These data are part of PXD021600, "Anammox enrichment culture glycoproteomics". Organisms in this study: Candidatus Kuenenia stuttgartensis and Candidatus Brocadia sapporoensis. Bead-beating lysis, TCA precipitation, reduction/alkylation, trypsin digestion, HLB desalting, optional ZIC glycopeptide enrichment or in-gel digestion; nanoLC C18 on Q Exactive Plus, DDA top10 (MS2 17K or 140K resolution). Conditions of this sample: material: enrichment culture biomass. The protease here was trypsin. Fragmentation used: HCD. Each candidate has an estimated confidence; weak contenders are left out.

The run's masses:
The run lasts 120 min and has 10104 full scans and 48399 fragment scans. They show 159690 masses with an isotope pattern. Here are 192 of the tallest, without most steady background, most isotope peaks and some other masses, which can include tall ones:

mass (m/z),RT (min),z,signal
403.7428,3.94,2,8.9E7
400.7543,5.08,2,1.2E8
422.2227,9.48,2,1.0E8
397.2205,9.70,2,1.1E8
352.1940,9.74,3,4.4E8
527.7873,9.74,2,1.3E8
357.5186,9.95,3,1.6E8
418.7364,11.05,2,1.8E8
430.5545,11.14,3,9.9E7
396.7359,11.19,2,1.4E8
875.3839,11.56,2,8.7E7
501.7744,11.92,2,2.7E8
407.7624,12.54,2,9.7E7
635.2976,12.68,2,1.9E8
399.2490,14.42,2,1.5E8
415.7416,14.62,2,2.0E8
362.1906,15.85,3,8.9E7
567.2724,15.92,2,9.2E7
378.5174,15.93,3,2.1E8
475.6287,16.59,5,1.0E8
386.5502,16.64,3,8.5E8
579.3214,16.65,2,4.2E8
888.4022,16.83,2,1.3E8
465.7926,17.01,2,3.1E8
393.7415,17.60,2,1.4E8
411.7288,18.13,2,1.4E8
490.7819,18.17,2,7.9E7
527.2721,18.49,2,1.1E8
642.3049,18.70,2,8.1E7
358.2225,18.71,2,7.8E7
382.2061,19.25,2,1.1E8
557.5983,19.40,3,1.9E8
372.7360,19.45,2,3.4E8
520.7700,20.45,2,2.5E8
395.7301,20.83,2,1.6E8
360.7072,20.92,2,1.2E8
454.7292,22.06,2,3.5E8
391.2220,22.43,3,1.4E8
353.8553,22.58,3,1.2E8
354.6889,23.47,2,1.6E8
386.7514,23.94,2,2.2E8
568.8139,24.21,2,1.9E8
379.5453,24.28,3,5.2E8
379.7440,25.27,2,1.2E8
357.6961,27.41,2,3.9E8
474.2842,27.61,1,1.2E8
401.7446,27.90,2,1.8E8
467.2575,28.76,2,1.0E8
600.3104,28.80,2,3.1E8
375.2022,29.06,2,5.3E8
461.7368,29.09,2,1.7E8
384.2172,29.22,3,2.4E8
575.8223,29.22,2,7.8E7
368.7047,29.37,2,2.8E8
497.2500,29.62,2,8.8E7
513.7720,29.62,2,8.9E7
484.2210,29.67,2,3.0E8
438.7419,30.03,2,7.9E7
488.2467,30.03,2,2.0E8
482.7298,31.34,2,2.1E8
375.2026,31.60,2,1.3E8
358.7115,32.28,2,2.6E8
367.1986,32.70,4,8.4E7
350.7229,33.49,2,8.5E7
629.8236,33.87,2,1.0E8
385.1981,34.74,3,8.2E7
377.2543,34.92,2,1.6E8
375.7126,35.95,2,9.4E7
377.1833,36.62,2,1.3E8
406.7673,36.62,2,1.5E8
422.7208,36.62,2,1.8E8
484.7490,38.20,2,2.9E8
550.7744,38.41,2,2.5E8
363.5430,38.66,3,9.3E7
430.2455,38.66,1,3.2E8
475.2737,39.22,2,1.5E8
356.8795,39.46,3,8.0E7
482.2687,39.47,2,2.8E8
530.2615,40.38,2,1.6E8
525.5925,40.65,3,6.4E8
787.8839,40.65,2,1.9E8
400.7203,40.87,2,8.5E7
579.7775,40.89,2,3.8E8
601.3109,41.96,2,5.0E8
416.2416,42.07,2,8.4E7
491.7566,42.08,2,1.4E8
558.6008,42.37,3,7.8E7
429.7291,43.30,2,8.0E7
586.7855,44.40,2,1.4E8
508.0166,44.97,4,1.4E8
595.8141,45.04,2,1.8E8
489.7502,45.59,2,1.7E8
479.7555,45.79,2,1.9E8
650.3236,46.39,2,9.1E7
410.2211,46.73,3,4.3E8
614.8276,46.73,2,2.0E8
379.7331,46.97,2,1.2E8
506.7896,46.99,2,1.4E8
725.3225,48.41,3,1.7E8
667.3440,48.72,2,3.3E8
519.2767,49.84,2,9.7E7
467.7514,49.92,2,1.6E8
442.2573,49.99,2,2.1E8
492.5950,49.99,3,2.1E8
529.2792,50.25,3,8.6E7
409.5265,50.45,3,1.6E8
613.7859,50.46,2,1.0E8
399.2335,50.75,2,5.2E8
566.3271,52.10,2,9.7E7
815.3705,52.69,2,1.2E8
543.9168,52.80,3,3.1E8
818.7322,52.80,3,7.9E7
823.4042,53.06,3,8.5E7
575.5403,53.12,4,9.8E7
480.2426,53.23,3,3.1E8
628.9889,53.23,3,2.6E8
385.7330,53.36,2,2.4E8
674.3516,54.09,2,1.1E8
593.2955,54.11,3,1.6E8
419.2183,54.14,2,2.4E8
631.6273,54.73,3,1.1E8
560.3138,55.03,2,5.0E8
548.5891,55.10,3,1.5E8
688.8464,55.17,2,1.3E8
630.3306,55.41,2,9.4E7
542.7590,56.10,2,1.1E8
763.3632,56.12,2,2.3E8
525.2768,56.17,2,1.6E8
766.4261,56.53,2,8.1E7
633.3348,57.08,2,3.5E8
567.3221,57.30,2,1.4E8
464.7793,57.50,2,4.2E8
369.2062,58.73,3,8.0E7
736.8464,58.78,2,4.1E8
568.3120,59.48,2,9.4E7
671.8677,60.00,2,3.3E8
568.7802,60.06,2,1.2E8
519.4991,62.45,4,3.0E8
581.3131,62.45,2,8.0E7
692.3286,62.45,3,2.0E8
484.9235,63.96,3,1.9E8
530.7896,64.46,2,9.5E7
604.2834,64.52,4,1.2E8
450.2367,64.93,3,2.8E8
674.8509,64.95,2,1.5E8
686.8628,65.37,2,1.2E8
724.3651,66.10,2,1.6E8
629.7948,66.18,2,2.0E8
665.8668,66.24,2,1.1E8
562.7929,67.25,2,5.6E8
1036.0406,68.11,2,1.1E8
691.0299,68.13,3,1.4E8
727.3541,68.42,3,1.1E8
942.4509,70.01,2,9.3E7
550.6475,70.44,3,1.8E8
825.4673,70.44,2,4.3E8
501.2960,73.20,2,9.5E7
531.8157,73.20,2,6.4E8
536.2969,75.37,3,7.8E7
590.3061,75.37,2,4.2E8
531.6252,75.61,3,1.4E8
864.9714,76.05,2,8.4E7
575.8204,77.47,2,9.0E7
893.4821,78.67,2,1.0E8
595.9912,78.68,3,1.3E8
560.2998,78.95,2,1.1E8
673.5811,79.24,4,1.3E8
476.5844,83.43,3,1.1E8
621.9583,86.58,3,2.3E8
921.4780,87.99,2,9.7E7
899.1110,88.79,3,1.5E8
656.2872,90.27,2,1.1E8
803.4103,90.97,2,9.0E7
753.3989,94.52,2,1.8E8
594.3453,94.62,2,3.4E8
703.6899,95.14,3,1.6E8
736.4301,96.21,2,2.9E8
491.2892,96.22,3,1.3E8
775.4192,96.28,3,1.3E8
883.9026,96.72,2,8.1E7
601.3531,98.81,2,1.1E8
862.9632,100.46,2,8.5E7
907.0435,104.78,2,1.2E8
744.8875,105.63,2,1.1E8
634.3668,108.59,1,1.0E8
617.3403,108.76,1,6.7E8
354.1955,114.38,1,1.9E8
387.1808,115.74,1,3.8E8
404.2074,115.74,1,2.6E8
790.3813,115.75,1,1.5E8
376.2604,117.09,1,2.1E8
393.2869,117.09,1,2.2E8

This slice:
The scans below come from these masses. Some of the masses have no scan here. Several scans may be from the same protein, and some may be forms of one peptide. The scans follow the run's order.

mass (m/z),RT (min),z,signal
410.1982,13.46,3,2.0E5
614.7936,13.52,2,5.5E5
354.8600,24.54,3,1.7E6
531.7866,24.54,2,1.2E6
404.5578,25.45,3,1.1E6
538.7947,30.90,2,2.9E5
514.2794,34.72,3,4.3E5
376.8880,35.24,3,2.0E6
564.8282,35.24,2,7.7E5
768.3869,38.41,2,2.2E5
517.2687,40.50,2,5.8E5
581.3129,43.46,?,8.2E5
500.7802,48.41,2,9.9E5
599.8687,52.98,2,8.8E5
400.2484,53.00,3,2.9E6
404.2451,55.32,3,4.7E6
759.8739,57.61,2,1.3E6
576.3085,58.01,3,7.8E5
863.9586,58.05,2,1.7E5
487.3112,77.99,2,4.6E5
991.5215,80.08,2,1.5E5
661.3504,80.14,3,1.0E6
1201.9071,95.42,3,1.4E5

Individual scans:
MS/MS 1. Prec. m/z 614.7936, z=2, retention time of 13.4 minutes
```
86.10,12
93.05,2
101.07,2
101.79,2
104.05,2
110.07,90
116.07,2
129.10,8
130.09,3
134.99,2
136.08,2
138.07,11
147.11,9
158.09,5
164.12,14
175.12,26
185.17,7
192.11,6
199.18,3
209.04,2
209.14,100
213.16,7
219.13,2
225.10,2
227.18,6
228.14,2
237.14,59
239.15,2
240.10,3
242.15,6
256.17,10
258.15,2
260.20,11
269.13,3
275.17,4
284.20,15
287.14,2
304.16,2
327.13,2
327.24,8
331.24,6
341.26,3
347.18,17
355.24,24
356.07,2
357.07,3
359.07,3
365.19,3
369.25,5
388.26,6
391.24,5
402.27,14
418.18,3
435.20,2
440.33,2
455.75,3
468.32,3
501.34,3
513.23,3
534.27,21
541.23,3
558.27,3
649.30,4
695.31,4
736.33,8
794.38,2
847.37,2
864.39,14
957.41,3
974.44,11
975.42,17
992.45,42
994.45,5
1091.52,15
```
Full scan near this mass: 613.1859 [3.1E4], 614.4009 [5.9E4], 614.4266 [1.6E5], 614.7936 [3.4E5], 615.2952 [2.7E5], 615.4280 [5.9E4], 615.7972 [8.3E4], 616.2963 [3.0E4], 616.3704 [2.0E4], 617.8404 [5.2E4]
Candidate peptides:
* HVQQSDVMER - 99%
Assignments:
mz,ion
209.14,a2
110.07,imm(H)
237.14,b2
992.45,y8
175.12,y1
534.27,y4
975.42,y8-NH3
347.18,b3-H2O
1091.52,y9
864.39,y7
974.44,y8-H2O
736.33,y6
158.09,y1-NH3
695.31,b6
649.30,y5
365.19,b3
418.18,y3-NH3
101.07,imm(Q)
287.14,y2-NH3
435.20,y3
219.13,b2-H2O
794.38,b7
228.14,VQ internal
847.37,y7-NH3
304.16,y2
104.05,imm(M)

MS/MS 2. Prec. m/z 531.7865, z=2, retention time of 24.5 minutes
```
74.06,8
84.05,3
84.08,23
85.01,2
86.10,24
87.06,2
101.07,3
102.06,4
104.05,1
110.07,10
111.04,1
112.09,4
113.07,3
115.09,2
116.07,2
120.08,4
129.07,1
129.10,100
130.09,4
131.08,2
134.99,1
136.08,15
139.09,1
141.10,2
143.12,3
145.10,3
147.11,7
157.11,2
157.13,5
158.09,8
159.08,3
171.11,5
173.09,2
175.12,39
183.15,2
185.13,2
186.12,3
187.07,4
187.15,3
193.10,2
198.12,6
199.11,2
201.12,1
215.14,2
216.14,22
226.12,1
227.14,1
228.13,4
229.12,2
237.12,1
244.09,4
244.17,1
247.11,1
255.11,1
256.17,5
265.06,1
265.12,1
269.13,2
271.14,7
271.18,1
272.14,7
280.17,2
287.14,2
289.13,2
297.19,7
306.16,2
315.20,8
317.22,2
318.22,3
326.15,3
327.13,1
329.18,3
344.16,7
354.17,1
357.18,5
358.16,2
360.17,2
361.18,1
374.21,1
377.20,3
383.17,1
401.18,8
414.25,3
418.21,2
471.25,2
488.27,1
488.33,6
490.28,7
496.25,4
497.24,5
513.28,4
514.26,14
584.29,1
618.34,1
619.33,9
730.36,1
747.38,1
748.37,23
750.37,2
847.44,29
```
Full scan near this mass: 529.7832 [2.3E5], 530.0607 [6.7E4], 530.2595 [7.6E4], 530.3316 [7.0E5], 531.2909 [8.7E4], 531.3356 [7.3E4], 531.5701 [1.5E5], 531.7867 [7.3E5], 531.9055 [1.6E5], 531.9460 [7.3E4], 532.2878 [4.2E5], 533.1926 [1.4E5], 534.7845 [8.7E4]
Candidate peptides:
* SKVEELAMR - 99%
Assignments:
mz,ion
175.12,y1
847.44,y7
86.10,imm(L/I)
84.08,imm(K-NH3)
748.37,y6
216.14,b2
619.33,y5
315.20,b3
158.09,y1-NH3
490.28,y4
297.19,b3-H2O
198.12,b2-H2O
112.09,imm(R-NH3)
102.06,imm(E)
84.05,imm(E-H2O)
377.20,y3
199.11,b2-NH3
157.11,y1-H2O
358.16,VEE internal
289.13,y2-NH3
306.16,y2
360.17,y3-NH3
488.27,y8++
730.36,y6-H2O
104.05,imm(M)

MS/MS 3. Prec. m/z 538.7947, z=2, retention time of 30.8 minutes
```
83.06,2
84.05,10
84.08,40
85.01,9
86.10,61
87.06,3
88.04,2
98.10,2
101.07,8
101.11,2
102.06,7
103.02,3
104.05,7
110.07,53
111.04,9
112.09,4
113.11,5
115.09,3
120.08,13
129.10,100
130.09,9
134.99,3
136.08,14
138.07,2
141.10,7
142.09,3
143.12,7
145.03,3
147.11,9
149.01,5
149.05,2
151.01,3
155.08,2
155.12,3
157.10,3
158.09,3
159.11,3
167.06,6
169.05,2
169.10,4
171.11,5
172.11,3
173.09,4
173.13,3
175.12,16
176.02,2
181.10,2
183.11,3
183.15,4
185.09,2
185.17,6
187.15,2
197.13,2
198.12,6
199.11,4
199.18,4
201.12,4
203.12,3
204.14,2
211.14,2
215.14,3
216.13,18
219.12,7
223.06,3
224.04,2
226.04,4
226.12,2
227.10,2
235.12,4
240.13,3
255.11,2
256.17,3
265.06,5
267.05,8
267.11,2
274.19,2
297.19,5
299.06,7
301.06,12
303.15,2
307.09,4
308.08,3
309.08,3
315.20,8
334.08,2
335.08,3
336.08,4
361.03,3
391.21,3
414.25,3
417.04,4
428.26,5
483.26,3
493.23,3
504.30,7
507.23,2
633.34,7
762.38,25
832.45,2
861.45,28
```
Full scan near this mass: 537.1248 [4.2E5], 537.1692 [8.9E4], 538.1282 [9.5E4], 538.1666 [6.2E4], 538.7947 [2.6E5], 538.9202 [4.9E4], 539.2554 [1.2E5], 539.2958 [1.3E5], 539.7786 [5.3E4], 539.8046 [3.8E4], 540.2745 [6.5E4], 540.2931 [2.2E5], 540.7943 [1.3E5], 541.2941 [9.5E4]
Candidate peptides: not identified

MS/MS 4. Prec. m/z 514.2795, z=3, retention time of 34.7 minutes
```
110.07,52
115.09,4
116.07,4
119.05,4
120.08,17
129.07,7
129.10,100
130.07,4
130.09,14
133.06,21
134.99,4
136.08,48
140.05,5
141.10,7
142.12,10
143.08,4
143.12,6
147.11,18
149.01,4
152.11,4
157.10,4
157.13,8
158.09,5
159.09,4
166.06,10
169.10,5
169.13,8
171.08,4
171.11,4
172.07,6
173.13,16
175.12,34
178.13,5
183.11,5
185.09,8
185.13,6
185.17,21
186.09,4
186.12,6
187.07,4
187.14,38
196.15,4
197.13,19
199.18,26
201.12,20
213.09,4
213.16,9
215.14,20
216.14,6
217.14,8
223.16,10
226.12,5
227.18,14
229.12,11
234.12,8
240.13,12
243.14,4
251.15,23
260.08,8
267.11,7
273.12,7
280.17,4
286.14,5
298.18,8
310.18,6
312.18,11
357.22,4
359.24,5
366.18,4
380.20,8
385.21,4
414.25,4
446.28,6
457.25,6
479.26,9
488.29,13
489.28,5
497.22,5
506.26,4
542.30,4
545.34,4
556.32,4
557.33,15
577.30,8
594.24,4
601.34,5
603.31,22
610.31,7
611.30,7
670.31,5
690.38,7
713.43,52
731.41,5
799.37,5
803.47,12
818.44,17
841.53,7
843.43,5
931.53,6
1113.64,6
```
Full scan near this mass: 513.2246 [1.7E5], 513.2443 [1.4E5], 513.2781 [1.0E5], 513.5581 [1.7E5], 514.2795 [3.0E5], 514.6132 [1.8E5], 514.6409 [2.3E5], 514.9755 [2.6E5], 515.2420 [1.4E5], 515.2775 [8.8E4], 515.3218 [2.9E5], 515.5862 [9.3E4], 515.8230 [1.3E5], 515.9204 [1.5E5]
Candidate peptides:
* LHEVMISKDEAIR - 99%
Assignments:
mz,ion
110.07,imm(H)
175.12,y1
251.15,b2
603.31,y5
818.44,y7
488.29,y4
240.13,b4++
223.16,a2
479.26,b4
380.20,b3
610.31,b5
931.53,y8
158.09,y1-NH3
497.22,HEVM internal
731.41,y6
359.24,y3
366.18,HEV internal

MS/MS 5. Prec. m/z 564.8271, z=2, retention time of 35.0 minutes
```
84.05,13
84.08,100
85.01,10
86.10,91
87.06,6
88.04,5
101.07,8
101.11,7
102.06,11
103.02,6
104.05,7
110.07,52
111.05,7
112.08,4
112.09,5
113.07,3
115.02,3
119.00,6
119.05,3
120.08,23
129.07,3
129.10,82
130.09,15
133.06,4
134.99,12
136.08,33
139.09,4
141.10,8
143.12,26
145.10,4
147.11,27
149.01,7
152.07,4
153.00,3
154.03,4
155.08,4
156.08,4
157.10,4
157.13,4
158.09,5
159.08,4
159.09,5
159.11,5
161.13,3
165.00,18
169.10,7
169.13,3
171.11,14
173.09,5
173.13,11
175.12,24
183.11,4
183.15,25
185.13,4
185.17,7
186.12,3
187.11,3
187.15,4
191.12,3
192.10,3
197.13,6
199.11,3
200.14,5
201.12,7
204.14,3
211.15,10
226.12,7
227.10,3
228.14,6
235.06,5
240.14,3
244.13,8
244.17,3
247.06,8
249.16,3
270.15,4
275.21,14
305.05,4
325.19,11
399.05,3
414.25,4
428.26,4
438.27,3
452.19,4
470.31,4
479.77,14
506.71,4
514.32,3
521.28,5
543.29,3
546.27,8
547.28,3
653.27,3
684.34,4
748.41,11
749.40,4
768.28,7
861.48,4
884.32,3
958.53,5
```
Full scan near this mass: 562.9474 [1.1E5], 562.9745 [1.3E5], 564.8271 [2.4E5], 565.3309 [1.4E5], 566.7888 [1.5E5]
Candidate peptides:
* VAPLNIMDKK - 99%
Assignments:
mz,ion
84.08,imm(K-NH3)
86.10,imm(L/I)
129.10,y1-H2O
147.11,y1
143.12,a2
130.09,y1-NH3
171.11,b2
275.21,y2
479.77,y8++
325.19,PLN internal
748.41,y6
101.11,imm(K)
104.05,imm(M)
87.06,imm(N)
88.04,imm(D)
521.28,y4
684.34,PLNIMD internal
861.48,y7
438.27,PLNI internal

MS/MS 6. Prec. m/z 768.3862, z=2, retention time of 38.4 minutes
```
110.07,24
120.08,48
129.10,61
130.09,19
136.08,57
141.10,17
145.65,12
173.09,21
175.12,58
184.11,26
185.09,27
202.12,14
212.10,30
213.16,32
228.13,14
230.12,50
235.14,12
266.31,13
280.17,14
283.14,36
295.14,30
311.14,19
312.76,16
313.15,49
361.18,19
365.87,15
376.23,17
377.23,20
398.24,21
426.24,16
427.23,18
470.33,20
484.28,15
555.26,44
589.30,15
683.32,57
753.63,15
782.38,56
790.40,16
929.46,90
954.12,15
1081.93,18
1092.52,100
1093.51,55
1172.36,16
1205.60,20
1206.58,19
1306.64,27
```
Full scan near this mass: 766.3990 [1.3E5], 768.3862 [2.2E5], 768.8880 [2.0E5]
Candidate peptides:
* QTTIYFVQGHGER - 99%
Assignments:
mz,ion
1092.52,y9
929.46,y8
175.12,y1
136.08,imm(Y)
683.32,y6
782.38,y7
230.12,b2
313.15,b3-H2O
120.08,imm(F)
555.26,y5
283.14,YF-CO internal
212.10,b2-H2O
1306.64,y11
110.07,imm(H)
1205.60,y10
311.14,YF internal
361.18,y3
427.23,b4-NH3
426.24,b4-H2O
589.30,b5-H2O
228.13,VQ internal
202.12,a2

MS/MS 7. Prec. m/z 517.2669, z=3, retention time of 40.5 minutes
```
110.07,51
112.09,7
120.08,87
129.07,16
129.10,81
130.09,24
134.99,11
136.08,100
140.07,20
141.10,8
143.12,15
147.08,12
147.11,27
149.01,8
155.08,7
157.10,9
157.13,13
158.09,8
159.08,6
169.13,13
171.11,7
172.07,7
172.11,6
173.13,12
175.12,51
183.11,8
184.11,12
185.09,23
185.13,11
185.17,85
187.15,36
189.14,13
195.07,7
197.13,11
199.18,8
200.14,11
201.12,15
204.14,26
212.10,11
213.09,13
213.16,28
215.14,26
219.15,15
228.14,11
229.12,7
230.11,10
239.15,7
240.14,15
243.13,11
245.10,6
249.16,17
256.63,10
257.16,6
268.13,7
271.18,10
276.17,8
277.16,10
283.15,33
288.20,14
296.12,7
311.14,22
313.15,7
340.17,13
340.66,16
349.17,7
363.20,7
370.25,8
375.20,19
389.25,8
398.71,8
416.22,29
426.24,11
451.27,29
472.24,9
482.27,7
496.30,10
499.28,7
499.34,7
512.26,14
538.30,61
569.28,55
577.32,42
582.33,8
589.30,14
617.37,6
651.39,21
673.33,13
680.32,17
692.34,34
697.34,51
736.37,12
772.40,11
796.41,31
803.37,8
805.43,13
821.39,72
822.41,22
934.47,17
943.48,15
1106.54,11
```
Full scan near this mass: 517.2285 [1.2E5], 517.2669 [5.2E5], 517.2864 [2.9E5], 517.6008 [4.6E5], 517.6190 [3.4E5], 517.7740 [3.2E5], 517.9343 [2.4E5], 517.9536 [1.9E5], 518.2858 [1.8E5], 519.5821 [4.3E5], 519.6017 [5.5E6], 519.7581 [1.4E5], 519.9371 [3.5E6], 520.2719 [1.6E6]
Compared with scan 6, this peptide measures about 14.02 Da heavier. Recurring here: scan 6's b2 and y1. Shifted by that mass: scan 6's y3 to 375.20, y5 to 569.28, y6 to 697.34, y7 to 796.41, y8 to 943.48.
Candidate peptides:
* QTTIYFVQGHGE(+14.02)R - 75%
* QTTIYFVQGHGER(+14.02) - 10%
Localization is not certain.
Assignments (best match):
mz,ion
136.08,imm(Y)
120.08,imm(F)
569.28,y5
175.12,y1
697.34,y6
110.07,imm(H)
796.41,y7
375.20,y3
680.32,y6-NH3
340.66,y6-NH3++
943.48,y8
589.30,b5-H2O
512.26,y4
213.09,b2-NH3
340.17,y6-H2O++
736.37,b6-H2O
212.10,b2-H2O
426.24,b4-H2O
1106.54,y9
256.63,y4++
230.11,b2
472.24,y8++
398.71,y7++
158.09,y1-NH3
313.15,b3-H2O
349.17,y6++
112.09,imm(R-NH3)

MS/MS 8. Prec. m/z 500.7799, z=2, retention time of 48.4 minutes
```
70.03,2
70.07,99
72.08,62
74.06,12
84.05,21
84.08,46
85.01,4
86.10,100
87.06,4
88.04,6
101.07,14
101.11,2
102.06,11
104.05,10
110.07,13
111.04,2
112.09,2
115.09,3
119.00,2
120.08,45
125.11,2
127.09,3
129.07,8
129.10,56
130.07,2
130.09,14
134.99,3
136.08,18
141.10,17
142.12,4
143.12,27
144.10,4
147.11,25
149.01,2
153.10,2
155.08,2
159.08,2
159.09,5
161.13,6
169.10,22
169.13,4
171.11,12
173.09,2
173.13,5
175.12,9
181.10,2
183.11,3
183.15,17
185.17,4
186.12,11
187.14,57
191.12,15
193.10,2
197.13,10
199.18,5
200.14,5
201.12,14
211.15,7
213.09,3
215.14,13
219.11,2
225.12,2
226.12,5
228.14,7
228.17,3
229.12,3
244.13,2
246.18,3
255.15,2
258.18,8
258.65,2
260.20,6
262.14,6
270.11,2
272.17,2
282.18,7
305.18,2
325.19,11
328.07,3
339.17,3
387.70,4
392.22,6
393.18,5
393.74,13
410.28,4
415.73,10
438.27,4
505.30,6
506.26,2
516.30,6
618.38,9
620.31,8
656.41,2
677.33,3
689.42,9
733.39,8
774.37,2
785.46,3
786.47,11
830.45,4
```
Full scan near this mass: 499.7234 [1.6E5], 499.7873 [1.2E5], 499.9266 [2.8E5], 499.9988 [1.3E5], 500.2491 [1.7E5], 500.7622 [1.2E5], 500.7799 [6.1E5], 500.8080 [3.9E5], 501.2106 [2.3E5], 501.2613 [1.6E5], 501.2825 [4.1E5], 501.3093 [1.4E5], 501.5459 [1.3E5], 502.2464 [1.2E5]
Compared with scan 5, this peptide measures about 128.09 Da lighter. The peaks in common include that scan's b2 and y1. Shifted by that mass, divided by the ion's charge: scan 5's y4 to 393.18 (y3 here), y6 to 620.31 (y5 here), y7 to 733.39 (y6 here), y8++ to 415.73 (y7++ here).
Candidate peptides:
* VAPLNIMDK - 99%
Assignments:
mz,ion
86.10,imm(L/I)
70.07,imm(P)
72.08,imm(V)
129.10,y1-H2O
84.08,imm(K-NH3)
143.12,a2
147.11,y1
130.09,y1-NH3
171.11,b2
325.19,PLN internal
104.05,imm(M)
415.73,y7++
620.31,y5
733.39,y6
282.18,APL internal
262.14,y2
88.04,imm(D)
393.18,y3
830.45,y7
87.06,imm(N)
438.27,PLNI internal
244.13,y2-H2O
101.11,imm(K)
153.10,b2-H2O
Likely co-fragmented peptide: TIPAILSGTK, charge 2, m/z 500.81; its peaks: b2 215.14, y3 305.18, y4 392.22, y5 505.30, y6 618.38, y7 689.42, y8 786.47

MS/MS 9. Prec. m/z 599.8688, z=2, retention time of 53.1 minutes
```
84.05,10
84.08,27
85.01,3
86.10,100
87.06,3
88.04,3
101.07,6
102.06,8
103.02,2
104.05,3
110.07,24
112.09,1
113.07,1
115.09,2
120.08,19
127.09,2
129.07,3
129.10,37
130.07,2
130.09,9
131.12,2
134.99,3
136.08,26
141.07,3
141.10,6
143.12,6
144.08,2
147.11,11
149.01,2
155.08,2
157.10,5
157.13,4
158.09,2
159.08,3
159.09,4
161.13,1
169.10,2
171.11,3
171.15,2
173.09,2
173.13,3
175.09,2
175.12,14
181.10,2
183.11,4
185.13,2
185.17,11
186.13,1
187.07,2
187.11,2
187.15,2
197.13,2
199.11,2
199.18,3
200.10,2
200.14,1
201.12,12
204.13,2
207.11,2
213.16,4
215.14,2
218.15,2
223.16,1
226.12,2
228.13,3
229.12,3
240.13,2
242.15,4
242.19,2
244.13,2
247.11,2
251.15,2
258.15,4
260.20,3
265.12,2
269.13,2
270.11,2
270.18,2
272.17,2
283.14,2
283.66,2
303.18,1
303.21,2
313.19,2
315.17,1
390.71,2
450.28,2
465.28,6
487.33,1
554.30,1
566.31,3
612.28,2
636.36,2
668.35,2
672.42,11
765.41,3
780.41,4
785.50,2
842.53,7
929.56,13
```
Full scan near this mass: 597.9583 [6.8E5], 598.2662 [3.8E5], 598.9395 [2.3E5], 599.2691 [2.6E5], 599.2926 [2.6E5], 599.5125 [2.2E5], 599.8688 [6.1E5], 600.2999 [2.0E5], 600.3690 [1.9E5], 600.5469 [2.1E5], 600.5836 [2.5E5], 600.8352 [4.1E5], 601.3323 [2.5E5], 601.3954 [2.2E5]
Candidate peptides:
* VGISGIANALKR - 99%
Assignments:
mz,ion
86.10,imm(L/I)
129.10,a2
84.08,imm(K-NH3)
175.12,y1
929.56,y9
672.42,y6
842.53,y8
465.28,y9++
157.10,b2
242.15,GIA internal
258.15,GIS internal
87.06,imm(N)
270.18,b3
240.13,GIS-H2O internal
785.50,y7
303.21,y2
242.19,a3
158.09,y1-NH3
315.17,GISG internal
112.09,imm(R-NH3)
487.33,y4

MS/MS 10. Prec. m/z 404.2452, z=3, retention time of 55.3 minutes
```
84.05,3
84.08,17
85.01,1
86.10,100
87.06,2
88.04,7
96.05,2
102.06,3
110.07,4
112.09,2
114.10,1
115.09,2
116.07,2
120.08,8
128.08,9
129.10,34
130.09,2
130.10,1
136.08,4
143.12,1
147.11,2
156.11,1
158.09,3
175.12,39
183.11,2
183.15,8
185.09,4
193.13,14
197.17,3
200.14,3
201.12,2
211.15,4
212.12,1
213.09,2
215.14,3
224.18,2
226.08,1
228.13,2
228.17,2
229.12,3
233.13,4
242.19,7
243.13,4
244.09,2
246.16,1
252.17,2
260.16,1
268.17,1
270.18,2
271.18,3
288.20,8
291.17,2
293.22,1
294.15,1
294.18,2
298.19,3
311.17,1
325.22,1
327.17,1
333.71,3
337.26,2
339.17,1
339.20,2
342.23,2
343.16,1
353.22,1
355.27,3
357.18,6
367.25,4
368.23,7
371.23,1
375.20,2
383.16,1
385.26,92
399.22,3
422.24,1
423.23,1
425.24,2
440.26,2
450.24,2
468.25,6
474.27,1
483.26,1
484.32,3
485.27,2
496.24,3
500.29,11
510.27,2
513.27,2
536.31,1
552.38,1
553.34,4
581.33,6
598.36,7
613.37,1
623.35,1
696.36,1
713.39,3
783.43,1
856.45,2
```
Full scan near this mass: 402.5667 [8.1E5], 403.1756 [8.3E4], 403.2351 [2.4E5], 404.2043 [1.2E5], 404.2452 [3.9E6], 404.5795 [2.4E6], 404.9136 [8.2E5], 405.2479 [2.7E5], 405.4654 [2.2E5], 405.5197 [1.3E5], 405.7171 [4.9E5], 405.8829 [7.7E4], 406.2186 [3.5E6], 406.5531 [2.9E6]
Candidate peptides:
* IKIENIDPLR - 98%
Assignments:
mz,ion
86.10,imm(L/I)
385.26,y3
175.12,y1
84.08,imm(K-NH3)
193.13,y3++
500.29,y4
288.20,y2
183.15,PL-CO internal
242.19,b2
598.36,b5
88.04,imm(D)
368.23,y3-NH3
357.18,IEN internal
581.33,b5-NH3
211.15,PL internal
243.13,IE internal
367.25,y3-H2O
185.09,DP-CO internal
158.09,y1-NH3
355.27,b3
200.14,NI-CO internal
229.12,ID internal
484.32,b4
271.18,y2-NH3
102.06,imm(E)
215.14,IE-CO internal
84.05,imm(E-H2O)
228.13,NI internal
87.06,imm(N)
224.18,b2-H2O
337.26,b3-H2O
112.09,imm(R-NH3)
213.09,DP internal
485.27,y8++
244.09,EN internal
291.17,b5-NH3++
201.12,ID-CO internal
371.23,KIE internal
343.16,NID internal
353.22,KIE-H2O internal
339.17,IEN-H2O internal
613.37,y5
226.08,EN-H2O internal
483.26,y4-NH3

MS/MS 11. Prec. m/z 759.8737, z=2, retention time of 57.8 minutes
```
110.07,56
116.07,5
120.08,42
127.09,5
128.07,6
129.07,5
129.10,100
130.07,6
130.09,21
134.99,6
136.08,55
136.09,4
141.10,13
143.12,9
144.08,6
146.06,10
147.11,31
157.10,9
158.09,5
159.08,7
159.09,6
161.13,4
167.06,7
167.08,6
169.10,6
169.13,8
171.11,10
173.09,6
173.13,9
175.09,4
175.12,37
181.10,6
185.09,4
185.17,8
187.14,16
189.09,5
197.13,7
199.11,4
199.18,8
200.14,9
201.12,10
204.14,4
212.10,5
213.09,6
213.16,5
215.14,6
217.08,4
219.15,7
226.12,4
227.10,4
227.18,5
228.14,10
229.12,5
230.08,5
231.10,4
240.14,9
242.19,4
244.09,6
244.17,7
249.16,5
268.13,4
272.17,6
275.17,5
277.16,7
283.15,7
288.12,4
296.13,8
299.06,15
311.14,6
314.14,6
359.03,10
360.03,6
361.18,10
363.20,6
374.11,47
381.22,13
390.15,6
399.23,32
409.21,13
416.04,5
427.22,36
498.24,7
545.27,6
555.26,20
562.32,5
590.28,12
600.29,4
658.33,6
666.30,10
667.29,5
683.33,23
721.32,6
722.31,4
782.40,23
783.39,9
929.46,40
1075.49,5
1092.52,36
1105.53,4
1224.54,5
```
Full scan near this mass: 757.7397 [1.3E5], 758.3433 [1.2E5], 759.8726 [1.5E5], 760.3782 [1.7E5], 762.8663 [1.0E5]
Against scan 6, this peptide measures about 17.03 Da lighter. Recurring here: scan 6's y1, y3, y5, y6, y7, y8 and y9. Shifted by that mass: that scan's b2 to 213.09.
Candidate peptides:
* (-17.03)-QTTIYFVQGHGER - 99%
Assignments:
mz,ion
110.07,imm(H)
136.08,imm(Y)
120.08,imm(F)
929.46,y8
175.12,y1
1092.52,y9
427.22,b4
399.23,a4
782.40,y7
683.33,y6
555.26,y5
409.21,b4-H2O
590.28,b5
666.30,y6-NH3
361.18,y3
296.13,b3-H2O
498.24,y4
314.14,b3
213.09,b2
158.09,y1-NH3
185.09,a2

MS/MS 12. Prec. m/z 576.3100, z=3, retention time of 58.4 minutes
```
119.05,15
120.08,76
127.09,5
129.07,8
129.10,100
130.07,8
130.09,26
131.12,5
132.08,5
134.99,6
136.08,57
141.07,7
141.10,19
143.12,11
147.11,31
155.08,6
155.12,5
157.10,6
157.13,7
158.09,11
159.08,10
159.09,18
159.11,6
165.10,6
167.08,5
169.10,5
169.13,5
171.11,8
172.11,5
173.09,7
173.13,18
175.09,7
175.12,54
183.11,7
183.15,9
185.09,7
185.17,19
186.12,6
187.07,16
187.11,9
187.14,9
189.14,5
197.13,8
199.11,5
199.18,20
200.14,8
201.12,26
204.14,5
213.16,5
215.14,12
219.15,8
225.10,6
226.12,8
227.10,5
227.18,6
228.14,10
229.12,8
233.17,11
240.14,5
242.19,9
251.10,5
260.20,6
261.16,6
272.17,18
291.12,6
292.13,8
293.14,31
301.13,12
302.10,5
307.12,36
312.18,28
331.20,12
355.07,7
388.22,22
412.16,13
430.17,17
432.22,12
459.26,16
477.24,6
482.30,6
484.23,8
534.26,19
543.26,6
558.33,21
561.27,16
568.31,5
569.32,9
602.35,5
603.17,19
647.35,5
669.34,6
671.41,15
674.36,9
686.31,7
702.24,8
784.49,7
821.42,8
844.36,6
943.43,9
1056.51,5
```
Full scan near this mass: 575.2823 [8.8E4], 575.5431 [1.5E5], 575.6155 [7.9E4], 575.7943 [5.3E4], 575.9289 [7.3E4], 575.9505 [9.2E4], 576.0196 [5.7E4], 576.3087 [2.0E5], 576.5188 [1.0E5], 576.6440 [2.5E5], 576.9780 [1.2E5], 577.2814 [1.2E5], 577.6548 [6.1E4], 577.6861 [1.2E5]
Candidate peptides:
* KIPDDC(+57.02)DVLIVAGPSK - 90%
Assignments:
mz,ion
129.10,y1-H2O
147.11,y1
130.09,y1-NH3
388.22,y4
558.33,y6
459.26,y5
671.41,y7
331.20,y3
943.43,b8
242.19,b2
784.49,y8
157.10,y3-H2O++
844.36,b7
1056.51,b9

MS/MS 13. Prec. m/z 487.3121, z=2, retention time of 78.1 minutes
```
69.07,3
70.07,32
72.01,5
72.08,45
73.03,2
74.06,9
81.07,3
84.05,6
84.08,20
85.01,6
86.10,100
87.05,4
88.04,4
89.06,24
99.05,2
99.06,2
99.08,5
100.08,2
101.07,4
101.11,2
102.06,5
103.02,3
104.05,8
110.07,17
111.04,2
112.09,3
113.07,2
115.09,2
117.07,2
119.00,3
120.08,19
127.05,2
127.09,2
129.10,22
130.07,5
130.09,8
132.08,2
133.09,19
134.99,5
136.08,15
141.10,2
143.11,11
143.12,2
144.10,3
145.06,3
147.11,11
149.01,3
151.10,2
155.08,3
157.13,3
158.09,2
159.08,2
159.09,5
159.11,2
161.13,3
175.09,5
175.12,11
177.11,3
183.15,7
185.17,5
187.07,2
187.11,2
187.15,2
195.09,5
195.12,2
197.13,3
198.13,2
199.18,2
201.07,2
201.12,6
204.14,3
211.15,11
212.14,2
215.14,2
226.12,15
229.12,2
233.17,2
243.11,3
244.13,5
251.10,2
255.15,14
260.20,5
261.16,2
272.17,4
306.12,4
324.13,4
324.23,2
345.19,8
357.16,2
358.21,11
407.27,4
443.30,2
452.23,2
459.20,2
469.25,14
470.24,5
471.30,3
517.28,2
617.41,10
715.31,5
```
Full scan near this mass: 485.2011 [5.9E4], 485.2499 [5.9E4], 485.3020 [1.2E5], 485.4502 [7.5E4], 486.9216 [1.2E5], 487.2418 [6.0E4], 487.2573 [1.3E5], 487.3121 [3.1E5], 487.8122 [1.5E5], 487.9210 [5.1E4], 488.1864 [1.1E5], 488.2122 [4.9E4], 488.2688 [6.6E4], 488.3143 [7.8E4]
Candidate peptides:
* GSVIPLFLK - 99%
Assignments:
mz,ion
86.10,imm(L/I)
72.08,imm(V)
70.07,imm(P)
129.10,y1-H2O
84.08,imm(K-NH3)
120.08,imm(F)
226.12,b3-H2O
147.11,y1
358.21,PLF internal
617.41,y5
130.09,y1-NH3
260.20,y2
244.13,b3
407.27,y3
471.30,IPLF internal
145.06,b2
324.23,IPL internal
117.07,a2
101.11,imm(K)
127.05,b2-H2O

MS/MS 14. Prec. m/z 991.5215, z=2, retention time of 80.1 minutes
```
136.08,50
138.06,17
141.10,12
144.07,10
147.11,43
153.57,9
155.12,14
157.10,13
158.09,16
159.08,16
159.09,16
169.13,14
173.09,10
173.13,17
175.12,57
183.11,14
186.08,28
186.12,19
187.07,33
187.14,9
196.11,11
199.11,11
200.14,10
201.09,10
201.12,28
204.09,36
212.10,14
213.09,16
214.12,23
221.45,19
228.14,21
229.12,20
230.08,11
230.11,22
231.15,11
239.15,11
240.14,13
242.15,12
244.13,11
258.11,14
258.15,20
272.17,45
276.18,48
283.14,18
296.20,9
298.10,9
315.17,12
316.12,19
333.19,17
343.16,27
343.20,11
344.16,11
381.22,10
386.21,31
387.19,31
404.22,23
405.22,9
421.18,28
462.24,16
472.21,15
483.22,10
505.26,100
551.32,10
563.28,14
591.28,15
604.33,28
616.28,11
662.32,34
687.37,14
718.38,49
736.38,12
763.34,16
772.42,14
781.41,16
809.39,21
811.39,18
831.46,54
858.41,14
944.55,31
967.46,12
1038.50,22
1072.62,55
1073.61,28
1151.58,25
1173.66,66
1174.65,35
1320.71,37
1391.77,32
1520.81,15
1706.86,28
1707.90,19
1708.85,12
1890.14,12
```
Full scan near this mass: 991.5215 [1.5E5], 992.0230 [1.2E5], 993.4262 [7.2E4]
Candidate peptides:
* FKGEEAFTGAILNVTQEK - 99%
Assignments:
mz,ion
505.26,y4
1173.66,y11
1072.62,y10
831.46,y7
718.38,y6
276.18,b2
147.11,y1
1320.71,y12
662.32,b6
187.07,GE internal
1391.77,y13
387.19,y3-NH3
944.55,y8
386.21,y3-H2O
201.12,VT internal
604.33,y5
1151.58,b11
214.12,NV internal
404.22,y3
230.11,TQ internal
1038.50,b10
228.14,LN internal
809.39,b7
258.15,y2-H2O
316.12,GEE internal
186.12,KG internal
333.19,b3
173.13,VT-CO internal
462.24,b4
159.08,TG internal
781.41,b15-NH3++
1520.81,y14
591.28,b5
212.10,TQ-H2O internal
258.11,QE internal
563.28,a5
183.11,VT-H2O internal
687.37,y13-H2O++
967.46,b9
315.17,KGE internal
343.20,TGAI internal
200.14,LN-CO internal
201.09,EA internal
173.09,EA-CO internal

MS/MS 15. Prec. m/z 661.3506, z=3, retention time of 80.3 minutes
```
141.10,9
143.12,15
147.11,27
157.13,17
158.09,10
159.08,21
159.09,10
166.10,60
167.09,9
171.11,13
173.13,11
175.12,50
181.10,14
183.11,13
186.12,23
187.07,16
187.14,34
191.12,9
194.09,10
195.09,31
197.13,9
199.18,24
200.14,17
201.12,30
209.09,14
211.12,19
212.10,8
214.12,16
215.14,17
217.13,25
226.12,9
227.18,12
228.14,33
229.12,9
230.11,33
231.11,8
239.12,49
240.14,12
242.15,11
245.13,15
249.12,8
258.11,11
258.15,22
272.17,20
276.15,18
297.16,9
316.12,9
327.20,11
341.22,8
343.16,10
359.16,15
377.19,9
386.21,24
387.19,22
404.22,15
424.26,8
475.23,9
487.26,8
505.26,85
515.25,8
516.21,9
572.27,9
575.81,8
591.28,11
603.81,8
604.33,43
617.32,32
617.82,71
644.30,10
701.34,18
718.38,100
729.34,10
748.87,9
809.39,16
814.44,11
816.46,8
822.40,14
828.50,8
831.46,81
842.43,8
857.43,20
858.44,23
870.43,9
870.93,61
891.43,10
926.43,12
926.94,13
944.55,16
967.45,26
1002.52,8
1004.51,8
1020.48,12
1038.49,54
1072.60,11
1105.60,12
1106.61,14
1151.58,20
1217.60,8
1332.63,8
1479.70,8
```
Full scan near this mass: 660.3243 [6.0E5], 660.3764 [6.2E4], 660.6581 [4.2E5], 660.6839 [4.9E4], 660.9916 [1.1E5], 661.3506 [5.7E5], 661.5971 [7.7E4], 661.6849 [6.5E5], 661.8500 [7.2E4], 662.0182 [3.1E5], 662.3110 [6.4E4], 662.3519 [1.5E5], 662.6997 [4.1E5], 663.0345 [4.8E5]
The same neutral mass as scan 14, in a different charge state and at about the same time. Shared peaks include that scan's y1, y3, y4, y5, y6, y7, y8 and y10.
Candidate peptides:
* FKGEEAFTGAILNVTQEK - 99%
Assignments:
mz,ion
718.38,y6
505.26,y4
831.46,y7
1038.49,b10
604.33,y5
230.11,TGA internal
147.11,y1
967.45,b9
386.21,y3-H2O
258.15,y2-H2O
387.19,y3-NH3
1151.58,b11
276.15,y2
809.39,b7
944.55,y8
359.16,TQE internal
404.22,y3
1020.48,b10-H2O
1072.60,y10
327.20,LNV internal
242.15,GAI internal
591.28,b5
814.44,y7-NH3
158.09,b3-H2O++
644.30,b6-H2O
475.23,b9-H2O++
316.12,GEE internal
487.26,y4-H2O
341.22,ILN internal
212.10,TGA-H2O internal

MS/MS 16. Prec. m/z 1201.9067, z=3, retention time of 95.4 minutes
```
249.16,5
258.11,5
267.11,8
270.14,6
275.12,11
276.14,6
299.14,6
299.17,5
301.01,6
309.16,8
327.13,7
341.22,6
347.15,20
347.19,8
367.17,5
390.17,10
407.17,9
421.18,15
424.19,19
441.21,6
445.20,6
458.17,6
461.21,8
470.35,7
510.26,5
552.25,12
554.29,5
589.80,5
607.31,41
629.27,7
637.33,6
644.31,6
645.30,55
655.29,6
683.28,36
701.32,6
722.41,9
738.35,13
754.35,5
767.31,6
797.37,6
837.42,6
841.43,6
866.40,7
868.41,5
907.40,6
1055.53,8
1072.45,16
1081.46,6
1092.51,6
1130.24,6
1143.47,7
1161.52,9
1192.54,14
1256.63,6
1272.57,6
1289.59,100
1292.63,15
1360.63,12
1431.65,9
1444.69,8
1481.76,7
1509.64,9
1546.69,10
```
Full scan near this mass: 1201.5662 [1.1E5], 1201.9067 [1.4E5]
Candidate peptides:
* ITDDLKNYNTILYGAC(+57.02)SIDAAPPNDQMPYEAK selected as M+2 - 35%
* ITDDLKNYN(+0.98)TILYGAC(+57.02)SIDAAPPNDQMPYEAK selected as M+1 - 30%
* ITDDLKN(+0.98)YNTILYGAC(+57.02)SIDAAPPNDQMPYEAK selected as M+1 - 25%
Deamidation and a 13C precursor both add about 1 Da.
Assignments (best match):
mz,ion
1289.59,y11
645.30,y11++
607.31,y5
683.28,PPNDQM internal
424.19,PPND internal
1192.54,y10
738.35,y6
552.25,PPNDQ internal
1360.63,y12
1546.69,y14
390.17,PYE internal
1431.65,y13
309.16,PPN internal
461.21,PYEA internal
347.19,y3
327.13,PND internal
866.40,y7
1272.57,y11-NH3
637.33,b11-H2O++
445.20,b4
589.80,b10++
258.11,DAA internal
510.26,y4

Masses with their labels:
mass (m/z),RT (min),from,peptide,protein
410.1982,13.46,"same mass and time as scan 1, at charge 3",HVQQSDVMER,Uncharacterized protein (Q1Q2S9)
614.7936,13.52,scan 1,HVQQSDVMER,Uncharacterized protein (Q1Q2S9)
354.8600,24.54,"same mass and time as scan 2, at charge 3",SKVEELAMR,Uncharacterized protein (Q1Q2S9)
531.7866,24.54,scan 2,SKVEELAMR,Uncharacterized protein (Q1Q2S9)
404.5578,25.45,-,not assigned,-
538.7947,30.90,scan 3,not assigned,-
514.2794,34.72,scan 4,LHEVMISKDEAIR,pseB
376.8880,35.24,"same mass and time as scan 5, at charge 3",VAPLNIMDKK,Uncharacterized protein (Q1Q2S9)
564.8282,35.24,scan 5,VAPLNIMDKK,Uncharacterized protein (Q1Q2S9)
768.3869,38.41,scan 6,QTTIYFVQGHGER,Uncharacterized protein (Q1Q2S9)
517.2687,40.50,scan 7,QTTIYFVQGHGE(+14.02)R (site uncertain),Uncharacterized protein (Q1Q2S9)
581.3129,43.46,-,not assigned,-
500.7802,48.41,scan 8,VAPLNIMDK,Uncharacterized protein (Q1Q2S9)
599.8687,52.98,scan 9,VGISGIANALKR,Uncharacterized protein (Q1Q2S9)
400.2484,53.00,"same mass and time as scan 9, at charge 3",VGISGIANALKR,Uncharacterized protein (Q1Q2S9)
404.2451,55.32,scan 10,IKIENIDPLR,Uncharacterized protein (Q1Q2S9)
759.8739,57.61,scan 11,(-17.03)-QTTIYFVQGHGER,Uncharacterized protein (Q1Q2S9)
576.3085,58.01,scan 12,KIPDDC(+57.02)DVLIVAGPSK,Uncharacterized protein (Q1Q2S9)
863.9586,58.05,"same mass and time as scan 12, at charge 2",KIPDDC(+57.02)DVLIVAGPSK,Uncharacterized protein (Q1Q2S9)
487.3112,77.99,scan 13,GSVIPLFLK,pseB
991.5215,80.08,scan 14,FKGEEAFTGAILNVTQEK,Uncharacterized protein (Q1Q2S9)
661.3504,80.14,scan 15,FKGEEAFTGAILNVTQEK,Uncharacterized protein (Q1Q2S9)
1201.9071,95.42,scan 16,ITDDLKNYNTILYGAC(+57.02)SIDAAPPNDQMPYEAK selected as M+2 (uncertain),Uncharacterized protein (Q1Q2S9)

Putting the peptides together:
- Scans 1, 2, 5, 6, 7, 8, 9, 10, 11, 12, 14, 15 and 16: 10 peptides of Uncharacterized protein (kuste3558, Q1Q2S9, Kuenenia stuttgartiensis). These scans cover residues 167-176, 179-187, 208-217, 223-253, 261-272, 277-302 and 384-415 of its 569 residues.
- Scans 4 and 13: 2 peptides of UDP-N-acetylglucosamine 4,6-dehydratase (Inverting) (pseB, A0A6G7GJU0, Kuenenia stuttgartiensis). These scans cover residues 176-184 and 258-270 of its 327 residues.